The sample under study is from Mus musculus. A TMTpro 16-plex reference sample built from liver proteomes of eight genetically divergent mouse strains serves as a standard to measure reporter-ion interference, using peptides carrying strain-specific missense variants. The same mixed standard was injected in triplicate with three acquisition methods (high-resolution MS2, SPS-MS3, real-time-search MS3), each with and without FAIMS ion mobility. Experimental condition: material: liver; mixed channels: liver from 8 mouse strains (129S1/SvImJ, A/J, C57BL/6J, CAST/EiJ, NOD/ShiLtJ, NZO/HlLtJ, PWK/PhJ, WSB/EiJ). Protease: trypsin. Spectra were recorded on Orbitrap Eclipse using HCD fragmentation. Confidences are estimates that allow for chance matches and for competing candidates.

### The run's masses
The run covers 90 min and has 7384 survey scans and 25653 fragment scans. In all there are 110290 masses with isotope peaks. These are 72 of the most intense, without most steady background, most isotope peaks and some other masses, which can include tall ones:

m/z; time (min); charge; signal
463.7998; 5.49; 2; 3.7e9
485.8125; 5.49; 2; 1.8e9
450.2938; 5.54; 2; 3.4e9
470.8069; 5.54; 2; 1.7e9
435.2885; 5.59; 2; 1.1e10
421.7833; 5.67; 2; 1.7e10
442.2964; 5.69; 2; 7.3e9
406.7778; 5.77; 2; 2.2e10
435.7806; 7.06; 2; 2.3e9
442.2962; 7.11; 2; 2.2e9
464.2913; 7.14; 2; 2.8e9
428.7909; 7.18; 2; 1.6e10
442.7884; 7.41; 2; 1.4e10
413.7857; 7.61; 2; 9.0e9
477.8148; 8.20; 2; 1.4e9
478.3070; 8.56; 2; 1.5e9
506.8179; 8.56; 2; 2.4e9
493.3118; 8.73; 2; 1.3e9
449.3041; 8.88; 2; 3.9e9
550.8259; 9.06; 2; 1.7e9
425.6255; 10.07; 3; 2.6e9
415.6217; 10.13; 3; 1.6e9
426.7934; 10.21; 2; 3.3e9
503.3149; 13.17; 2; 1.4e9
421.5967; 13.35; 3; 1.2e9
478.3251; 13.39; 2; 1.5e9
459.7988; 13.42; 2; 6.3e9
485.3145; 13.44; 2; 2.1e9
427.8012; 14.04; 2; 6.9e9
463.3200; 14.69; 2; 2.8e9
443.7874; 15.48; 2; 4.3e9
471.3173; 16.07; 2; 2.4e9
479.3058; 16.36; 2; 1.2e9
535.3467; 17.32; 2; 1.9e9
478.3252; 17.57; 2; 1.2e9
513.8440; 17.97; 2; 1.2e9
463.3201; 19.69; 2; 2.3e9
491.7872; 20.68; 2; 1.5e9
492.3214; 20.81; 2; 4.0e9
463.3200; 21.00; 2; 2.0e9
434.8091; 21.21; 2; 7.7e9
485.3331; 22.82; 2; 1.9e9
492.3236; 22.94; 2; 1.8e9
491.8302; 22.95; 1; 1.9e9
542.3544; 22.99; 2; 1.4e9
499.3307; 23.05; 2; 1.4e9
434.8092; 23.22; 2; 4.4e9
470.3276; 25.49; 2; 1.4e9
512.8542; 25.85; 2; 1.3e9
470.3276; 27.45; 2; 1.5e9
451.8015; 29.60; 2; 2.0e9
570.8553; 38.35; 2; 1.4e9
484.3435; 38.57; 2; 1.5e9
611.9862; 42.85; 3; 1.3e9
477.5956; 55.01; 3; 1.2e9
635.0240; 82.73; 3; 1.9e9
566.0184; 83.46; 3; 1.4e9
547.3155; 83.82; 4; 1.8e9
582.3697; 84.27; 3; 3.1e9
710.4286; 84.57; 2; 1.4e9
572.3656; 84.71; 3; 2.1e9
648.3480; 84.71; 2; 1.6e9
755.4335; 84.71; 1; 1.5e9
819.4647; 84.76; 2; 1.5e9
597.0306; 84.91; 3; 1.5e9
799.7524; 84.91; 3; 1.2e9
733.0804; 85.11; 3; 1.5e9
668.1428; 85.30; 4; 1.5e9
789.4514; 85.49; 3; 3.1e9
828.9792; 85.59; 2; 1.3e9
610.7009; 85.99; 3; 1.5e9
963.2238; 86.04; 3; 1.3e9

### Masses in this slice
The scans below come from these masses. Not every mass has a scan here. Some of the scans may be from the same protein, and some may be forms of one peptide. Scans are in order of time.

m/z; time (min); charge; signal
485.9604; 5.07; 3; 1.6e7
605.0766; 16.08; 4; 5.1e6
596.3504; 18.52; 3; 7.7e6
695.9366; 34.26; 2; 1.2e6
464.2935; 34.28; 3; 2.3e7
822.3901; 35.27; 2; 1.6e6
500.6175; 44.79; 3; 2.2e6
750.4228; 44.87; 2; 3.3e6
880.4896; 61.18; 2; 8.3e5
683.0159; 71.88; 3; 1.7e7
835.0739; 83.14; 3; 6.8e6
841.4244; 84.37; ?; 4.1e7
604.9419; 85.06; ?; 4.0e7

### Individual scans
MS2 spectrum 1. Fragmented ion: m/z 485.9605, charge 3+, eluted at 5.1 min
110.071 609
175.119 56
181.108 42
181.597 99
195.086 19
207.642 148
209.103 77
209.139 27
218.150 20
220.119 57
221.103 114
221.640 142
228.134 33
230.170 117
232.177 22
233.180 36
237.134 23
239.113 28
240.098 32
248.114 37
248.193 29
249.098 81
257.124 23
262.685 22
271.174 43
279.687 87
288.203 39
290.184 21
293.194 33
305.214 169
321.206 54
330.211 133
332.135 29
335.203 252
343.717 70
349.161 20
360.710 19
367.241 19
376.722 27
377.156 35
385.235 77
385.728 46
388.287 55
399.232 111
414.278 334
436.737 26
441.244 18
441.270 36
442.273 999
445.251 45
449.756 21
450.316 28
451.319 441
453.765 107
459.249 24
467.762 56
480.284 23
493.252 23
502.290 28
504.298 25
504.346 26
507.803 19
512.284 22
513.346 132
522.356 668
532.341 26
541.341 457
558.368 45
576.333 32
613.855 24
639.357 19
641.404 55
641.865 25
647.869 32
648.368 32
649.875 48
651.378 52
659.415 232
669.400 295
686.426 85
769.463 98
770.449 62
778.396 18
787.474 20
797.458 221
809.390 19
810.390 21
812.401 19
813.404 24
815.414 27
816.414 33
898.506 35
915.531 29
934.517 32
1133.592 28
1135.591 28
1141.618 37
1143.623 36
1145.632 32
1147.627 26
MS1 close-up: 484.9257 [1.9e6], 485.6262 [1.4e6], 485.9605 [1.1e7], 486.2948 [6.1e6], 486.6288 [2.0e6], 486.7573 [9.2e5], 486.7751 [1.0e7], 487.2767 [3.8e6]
Best candidate: [TMTpro]-HVQQHAK[TMTpro] [99%]
Protein: Catechol O-methyltransferase (Comt, O88587)
Labelled peaks:
451.319,y1
522.356,y2
659.415,y3
330.211,y3^2
787.474,y4
915.531,y5
507.803,y6^2
442.273,b1
221.640,b1^2
541.341,b2
271.174,b2^2
669.400,b3
335.203,b3^2
797.458,b4
399.232,b4^2
934.517,b5
467.762,b5^2
504.346,y2-H2O
769.463,y4-H2O
770.449,y4-NH3
385.728,y4-NH3^2
898.506,y5-NH3
449.756,y5-NH3^2
459.249,b5-NH3^2
414.278,a1
513.346,a2
641.404,a3
480.284,prec-NH3^3
181.108,internal-HA-CO
209.103,internal-HA
228.134,internal-VQ
257.124,internal-QQ
493.252,internal-VQQH
110.071,immonium H
305.214,intact tag

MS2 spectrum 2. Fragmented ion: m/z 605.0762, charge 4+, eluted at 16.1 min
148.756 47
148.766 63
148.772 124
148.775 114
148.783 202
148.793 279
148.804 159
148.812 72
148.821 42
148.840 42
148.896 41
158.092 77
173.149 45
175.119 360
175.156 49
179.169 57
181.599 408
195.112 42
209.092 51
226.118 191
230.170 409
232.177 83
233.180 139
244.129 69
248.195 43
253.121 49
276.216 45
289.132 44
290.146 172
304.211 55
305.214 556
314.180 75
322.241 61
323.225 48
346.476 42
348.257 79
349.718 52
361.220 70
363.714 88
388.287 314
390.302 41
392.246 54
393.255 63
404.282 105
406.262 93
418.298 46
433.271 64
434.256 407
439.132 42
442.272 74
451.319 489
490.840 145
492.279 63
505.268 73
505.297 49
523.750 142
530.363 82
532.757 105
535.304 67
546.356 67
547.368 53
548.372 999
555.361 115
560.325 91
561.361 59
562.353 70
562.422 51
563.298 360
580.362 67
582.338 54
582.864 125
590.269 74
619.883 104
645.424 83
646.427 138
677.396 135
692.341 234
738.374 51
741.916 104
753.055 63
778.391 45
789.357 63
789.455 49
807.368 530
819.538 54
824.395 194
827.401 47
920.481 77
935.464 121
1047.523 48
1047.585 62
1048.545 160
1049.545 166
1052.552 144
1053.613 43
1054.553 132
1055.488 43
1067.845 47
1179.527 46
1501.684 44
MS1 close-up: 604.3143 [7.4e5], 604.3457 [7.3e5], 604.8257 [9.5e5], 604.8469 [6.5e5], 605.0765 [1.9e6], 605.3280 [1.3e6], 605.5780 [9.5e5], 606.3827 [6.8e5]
Best candidate: EEEDK[TMTpro]EDEEK[TMTpro]PK[TMTpro] [99%]
Protein: Heat shock protein HSP 90-beta (Hsp90ab1, P11499)
Labelled peaks:
451.319,y1
548.372,y2
490.840,y3^2
555.361,y4^2
619.883,y5^2
677.396,y6^2
741.916,y7^2
935.464,b5
532.757,b6^2
1179.527,b7
590.269,b7^2
530.363,y2-H2O
546.356,y4-H2O^2
523.750,b6-H2O^2
305.214,intact tag

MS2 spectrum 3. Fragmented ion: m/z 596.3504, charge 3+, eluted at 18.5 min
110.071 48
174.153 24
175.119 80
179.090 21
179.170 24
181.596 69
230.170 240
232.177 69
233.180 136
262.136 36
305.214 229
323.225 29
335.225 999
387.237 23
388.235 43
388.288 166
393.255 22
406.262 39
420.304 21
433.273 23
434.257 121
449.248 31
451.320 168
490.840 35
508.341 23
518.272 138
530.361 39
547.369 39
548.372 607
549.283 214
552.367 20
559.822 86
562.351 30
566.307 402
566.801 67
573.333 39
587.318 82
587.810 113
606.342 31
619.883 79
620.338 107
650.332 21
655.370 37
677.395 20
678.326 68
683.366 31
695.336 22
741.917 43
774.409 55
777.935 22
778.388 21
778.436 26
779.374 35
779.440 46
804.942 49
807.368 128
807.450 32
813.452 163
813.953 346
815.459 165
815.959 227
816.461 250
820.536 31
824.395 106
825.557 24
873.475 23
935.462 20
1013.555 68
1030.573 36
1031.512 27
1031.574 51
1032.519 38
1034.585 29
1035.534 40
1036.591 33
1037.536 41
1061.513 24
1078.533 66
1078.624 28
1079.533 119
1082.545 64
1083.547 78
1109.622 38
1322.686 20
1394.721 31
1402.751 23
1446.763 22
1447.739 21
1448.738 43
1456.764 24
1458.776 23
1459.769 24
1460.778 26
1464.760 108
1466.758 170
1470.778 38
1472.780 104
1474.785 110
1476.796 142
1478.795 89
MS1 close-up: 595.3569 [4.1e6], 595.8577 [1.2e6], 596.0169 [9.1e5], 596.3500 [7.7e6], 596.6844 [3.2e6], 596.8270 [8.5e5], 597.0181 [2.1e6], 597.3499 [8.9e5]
Against scan 2, the neutral mass is about 630.25 Da lighter. Recurring here: that scan's y1, y2, y3^2, y5^2 and y6^2. Moved by the same mass: that scan's b7 to 549.283 (b2 here).
Best candidate: [TMTpro]-EDEEK[TMTpro]PK[TMTpro] [98%]
Protein: Heat shock protein HSP 90-beta (Hsp90ab1, P11499)
Labelled peaks:
451.320,y1
548.372,y2
490.840,y3^2
619.883,y5^2
677.395,y6^2
434.257,b1
549.283,b2
678.326,b3
807.368,b4
620.338,b5^2
530.361,y2-H2O
406.262,a1
650.332,a3
779.374,a4
305.214,intact tag

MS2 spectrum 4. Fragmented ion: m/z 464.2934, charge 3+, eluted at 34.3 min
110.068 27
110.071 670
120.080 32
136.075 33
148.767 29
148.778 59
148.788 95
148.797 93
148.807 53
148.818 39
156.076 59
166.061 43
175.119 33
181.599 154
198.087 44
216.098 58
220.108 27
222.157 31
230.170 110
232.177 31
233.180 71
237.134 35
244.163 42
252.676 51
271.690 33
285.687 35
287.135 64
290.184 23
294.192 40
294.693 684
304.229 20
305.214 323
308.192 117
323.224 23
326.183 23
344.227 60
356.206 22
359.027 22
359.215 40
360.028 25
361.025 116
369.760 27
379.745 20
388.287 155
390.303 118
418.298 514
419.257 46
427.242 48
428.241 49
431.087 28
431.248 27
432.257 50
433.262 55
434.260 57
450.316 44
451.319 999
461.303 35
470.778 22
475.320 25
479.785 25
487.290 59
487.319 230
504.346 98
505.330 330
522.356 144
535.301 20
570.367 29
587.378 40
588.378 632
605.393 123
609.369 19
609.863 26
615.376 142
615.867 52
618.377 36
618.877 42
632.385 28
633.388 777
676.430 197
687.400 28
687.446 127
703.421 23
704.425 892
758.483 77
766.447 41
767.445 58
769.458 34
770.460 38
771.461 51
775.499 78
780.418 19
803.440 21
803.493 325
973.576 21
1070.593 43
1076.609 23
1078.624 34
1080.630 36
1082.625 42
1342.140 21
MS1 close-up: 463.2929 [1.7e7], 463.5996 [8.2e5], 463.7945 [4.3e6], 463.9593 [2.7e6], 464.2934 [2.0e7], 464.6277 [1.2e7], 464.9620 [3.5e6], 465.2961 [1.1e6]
Best candidate: [TMTpro]-LSQAVHK[TMTpro] [99%]
Protein: Alpha-1-antitrypsin 1-5 (Serpina1e, Q00898) (or a close relative)
Labelled peaks:
451.319,y1
588.378,y2
294.693,y2^2
687.446,y3
344.227,y3^2
758.483,y4
379.745,y4^2
973.576,y6
487.290,y6^2
418.298,b1
505.330,b2
633.388,b3
704.425,b4
803.493,b5
470.778,b6^2
570.367,y2-H2O
487.319,b2-H2O
615.376,b3-H2O
687.400,b4-NH3
390.303,a1
605.393,a3
676.430,a4
775.499,a5
198.087,internal-SQ-H2O
216.098,internal-SQ
237.134,internal-VH
287.135,internal-SQA
110.071,immonium H
305.214,intact tag

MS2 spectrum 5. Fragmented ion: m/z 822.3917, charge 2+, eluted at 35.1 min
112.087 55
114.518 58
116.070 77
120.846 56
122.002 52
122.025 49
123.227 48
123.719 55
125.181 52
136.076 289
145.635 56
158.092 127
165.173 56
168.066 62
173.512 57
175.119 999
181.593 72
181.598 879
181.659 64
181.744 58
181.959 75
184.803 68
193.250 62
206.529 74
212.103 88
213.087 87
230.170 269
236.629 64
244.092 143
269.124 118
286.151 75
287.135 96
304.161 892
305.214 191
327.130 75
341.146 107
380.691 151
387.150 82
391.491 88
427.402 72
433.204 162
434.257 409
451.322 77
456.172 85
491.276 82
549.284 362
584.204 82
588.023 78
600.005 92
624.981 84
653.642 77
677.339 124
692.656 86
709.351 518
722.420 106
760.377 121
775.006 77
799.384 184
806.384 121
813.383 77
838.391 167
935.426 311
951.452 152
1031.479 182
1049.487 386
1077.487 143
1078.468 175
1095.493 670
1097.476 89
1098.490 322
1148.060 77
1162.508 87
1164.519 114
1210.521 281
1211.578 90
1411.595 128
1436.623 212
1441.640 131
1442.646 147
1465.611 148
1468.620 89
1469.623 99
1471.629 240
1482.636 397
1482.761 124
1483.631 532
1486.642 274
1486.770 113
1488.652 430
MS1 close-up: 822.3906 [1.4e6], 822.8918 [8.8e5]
Best candidate: [TMTpro]-EDQT[Formyl]EYLEER [90%]
Protein: Heat shock protein HSP 90-beta (Hsp90ab1, P11499) (or a close relative)
Labelled peaks:
175.119,y1
304.161,y2
433.204,y3
709.351,y5
838.391,y6
1095.493,y8
1210.521,y9
434.257,b1
549.284,b2
677.339,b3
806.384,b4
935.426,b5
1098.490,b6
1211.578,b7
158.092,y1-NH3
286.151,y2-H2O
287.135,y2-NH3
1077.487,y8-H2O
1078.468,y8-NH3
813.383,prec-H2O^2
244.092,internal-DQ
387.150,internal-QT[Formyl]E
112.087,immonium R-NH3
136.076,immonium Y
305.214,intact tag

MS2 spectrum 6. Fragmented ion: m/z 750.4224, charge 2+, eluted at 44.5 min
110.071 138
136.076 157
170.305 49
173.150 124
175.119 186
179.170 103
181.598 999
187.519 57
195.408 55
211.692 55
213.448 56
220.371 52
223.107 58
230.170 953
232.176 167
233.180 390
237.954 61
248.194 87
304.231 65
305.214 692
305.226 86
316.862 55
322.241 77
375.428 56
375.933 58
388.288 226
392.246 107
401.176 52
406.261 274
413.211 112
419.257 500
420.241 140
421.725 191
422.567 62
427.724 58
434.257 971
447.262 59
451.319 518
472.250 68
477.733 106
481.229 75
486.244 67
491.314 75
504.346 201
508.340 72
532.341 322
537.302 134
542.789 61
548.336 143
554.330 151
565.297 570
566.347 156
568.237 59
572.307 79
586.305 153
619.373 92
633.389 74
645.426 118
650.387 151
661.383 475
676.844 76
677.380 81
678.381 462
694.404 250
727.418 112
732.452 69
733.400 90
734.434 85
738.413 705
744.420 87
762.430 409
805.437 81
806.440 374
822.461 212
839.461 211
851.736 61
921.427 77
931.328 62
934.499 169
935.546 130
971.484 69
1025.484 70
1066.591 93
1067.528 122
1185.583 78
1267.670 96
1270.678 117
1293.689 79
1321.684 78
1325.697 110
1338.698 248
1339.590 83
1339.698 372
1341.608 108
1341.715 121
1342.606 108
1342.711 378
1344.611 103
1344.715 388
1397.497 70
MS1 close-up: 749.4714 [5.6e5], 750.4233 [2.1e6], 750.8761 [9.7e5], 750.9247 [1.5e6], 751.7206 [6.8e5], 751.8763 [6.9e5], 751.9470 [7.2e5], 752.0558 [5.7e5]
Best candidate: [TMTpro]-EMLQQS[Formyl]K[TMTpro] [90%]
Protein: Heat shock protein HSP 90-beta (Hsp90ab1, P11499) (or a close relative)
Labelled peaks:
451.319,y1
566.347,y2
694.404,y3
822.461,y4
935.546,y5
1066.591,y6
434.257,b1
565.297,b2
678.381,b3
806.440,b4
934.499,b5
548.336,y2-H2O
677.380,y3-NH3
805.437,y4-NH3
406.261,a1
537.302,a2
650.387,a3
305.214,intact tag

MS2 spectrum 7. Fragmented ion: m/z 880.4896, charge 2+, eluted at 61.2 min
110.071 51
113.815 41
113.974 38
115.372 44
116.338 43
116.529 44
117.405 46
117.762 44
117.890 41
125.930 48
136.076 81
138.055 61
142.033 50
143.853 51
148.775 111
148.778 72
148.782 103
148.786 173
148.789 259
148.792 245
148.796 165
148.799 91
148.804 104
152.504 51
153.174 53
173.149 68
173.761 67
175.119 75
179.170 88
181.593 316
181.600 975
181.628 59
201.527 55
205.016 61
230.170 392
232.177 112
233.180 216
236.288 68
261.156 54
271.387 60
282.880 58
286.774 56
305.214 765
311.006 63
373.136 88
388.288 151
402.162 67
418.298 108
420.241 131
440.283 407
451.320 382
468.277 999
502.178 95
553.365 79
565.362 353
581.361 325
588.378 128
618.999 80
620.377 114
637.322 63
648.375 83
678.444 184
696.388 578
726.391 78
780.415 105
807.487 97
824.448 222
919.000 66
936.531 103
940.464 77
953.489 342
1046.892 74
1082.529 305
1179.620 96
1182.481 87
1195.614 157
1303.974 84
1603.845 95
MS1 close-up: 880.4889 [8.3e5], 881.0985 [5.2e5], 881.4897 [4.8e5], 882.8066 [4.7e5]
Best candidate: [TMTpro]-YIDQEELNK[TMTpro] [99%]
Protein: Heat shock protein HSP 90-beta (Hsp90ab1, P11499) (or a close relative)
Labelled peaks:
451.320,y1
565.362,y2
678.444,y3
807.487,y4
936.531,y5
1179.620,y7
468.277,b1
581.361,b2
696.388,b3
824.448,b4
953.489,b5
1082.529,b6
1195.614,b7
440.283,a1
553.365,a2
373.136,internal-DQE
502.178,internal-DQEE
136.076,immonium Y
305.214,intact tag

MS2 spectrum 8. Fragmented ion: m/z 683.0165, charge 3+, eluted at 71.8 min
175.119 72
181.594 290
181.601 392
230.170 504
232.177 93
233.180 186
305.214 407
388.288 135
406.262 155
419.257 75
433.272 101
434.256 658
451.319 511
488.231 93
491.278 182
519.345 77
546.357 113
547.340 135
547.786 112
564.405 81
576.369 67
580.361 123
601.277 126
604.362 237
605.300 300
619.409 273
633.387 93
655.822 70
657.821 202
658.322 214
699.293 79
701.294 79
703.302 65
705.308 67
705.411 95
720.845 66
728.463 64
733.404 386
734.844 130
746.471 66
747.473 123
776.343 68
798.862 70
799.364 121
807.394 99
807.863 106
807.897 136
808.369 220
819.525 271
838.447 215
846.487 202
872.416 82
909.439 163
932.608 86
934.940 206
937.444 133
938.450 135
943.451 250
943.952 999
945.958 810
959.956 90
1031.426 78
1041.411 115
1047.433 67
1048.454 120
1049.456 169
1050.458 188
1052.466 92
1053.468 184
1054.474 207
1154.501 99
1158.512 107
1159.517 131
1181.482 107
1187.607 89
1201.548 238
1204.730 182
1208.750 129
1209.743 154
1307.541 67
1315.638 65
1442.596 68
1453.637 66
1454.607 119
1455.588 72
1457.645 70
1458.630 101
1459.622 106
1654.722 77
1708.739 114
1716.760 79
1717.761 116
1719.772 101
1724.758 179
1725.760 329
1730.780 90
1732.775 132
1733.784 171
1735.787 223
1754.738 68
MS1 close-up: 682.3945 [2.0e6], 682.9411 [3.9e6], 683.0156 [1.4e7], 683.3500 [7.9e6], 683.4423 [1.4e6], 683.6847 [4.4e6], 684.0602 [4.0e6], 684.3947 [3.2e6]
Best candidate: [TMTpro]-EGLELPEDEEEK[TMTpro] + a sodium ion in place of a proton (+21.982 Da) (site open) [90%]
Protein: Heat shock protein HSP 90-beta (Hsp90ab1, P11499) (or a close relative)
Labelled peaks:
451.319,y1
580.361,y2
838.447,y4
488.231,y5^2
1201.548,y7
601.277,y7^2
657.821,y8^2
807.394,y11^2
434.256,b1
491.278,b2
604.362,b3
733.404,b4
846.487,b5
406.262,a1
576.369,a3
705.411,a4
305.214,intact tag
658.322,y8^2+i
807.897,y11^2+i

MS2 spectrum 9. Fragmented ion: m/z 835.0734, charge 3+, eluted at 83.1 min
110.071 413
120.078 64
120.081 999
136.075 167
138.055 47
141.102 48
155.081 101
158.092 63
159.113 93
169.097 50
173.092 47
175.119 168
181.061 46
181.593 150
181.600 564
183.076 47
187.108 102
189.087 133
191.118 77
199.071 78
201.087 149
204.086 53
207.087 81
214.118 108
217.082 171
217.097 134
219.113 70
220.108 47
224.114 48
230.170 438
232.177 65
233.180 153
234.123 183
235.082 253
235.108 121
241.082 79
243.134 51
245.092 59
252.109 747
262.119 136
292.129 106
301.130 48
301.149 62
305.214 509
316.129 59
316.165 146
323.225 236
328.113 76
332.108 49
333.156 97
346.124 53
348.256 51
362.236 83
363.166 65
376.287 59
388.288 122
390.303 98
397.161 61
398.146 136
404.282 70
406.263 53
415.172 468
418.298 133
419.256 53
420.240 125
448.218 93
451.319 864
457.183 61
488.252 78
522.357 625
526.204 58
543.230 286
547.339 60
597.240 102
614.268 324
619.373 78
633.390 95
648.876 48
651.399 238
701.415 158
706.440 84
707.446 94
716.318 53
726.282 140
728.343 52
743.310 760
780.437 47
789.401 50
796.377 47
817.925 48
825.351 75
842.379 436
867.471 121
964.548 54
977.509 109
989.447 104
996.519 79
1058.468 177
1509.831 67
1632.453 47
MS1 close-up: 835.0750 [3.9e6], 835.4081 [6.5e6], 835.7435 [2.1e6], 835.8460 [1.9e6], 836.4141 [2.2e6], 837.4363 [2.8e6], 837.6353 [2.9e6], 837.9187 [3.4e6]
Best candidate: NHYQAEVFSVNFAESEEAK[TMTpro] [99%]
Protein: Alpha-1-antitrypsin 1-5 (Serpina1e, Q00898) (or a close relative)
Labelled peaks:
451.319,y1
522.357,y2
651.399,y3
780.437,y4
867.471,y5
996.519,y6
252.109,b2
415.172,b3
543.230,b4
614.268,b5
743.310,b6
842.379,b7
989.447,b8
633.390,y3-H2O
235.082,b2-NH3
397.161,b3-H2O
398.146,b3-NH3
526.204,b4-NH3
597.240,b5-NH3
726.282,b6-NH3
825.351,b7-NH3
1058.468,b9-H2O
224.114,a2
159.113,internal-SV-CO
169.097,internal-SV-H2O
173.092,internal-AE-CO
183.076,internal-AE-H2O
187.108,internal-SV
189.087,internal-ES-CO
191.118,internal-FA-CO
199.071,internal-ES-H2O
201.087,internal-AE
214.118,internal-VN
217.082,internal-ES
217.097,internal-FS-H2O
219.113,internal-FA
234.123,internal-NF-CO
235.108,internal-FS
262.119,internal-NF
292.129,internal-YQ
301.130,internal-HY
301.149,internal-SVN
328.113,internal-ESE-H2O
333.156,internal-NFA
346.124,internal-ESE
363.166,internal-YQA
448.218,internal-FSVN
110.071,immonium H
120.081,immonium F
136.075,immonium Y
305.214,intact tag

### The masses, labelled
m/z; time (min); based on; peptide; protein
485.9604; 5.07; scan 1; [TMTpro]-HVQQHAK[TMTpro]; Comt
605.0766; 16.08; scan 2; EEEDK[TMTpro]EDEEK[TMTpro]PK[TMTpro]; Hsp90ab1
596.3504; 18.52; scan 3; [TMTpro]-EDEEK[TMTpro]PK[TMTpro]; Hsp90ab1
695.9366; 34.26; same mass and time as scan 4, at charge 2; [TMTpro]-LSQAVHK[TMTpro]; Serpina1e (or a close relative)
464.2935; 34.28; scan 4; [TMTpro]-LSQAVHK[TMTpro]; Serpina1e (or a close relative)
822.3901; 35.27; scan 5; [TMTpro]-EDQT[Formyl]EYLEER; Hsp90ab1 (or a close relative)
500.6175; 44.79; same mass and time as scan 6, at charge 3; [TMTpro]-EMLQQS[Formyl]K[TMTpro]; Hsp90ab1 (or a close relative)
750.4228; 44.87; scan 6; [TMTpro]-EMLQQS[Formyl]K[TMTpro]; Hsp90ab1 (or a close relative)
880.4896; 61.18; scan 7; [TMTpro]-YIDQEELNK[TMTpro]; Hsp90ab1 (or a close relative)
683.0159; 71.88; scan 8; [TMTpro]-EGLELPEDEEEK[TMTpro] with a sodium ion in place of a proton (+21.982 Da) (unlocalised); Hsp90ab1 (or a close relative)
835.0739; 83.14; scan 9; NHYQAEVFSVNFAESEEAK[TMTpro]; Serpina1e (or a close relative)
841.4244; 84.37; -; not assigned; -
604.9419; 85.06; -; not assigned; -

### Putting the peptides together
- Scans 2, 3, 5, 6, 7 and 8: 6 peptides of Heat shock protein HSP 90-beta (Hsp90ab1, P11499). These scans cover residues 187-196, 238-249, 276-284, 393-399 and 539-550 of its 724 residues. 4 of the peptides could also come from a close relative.
- Scans 4 and 9: 2 peptides of Alpha-1-antitrypsin 1-5 (Serpina1e, Q00898). These scans cover residues 154-172 and 348-354 of its 413 residues. Each could also come from a close relative.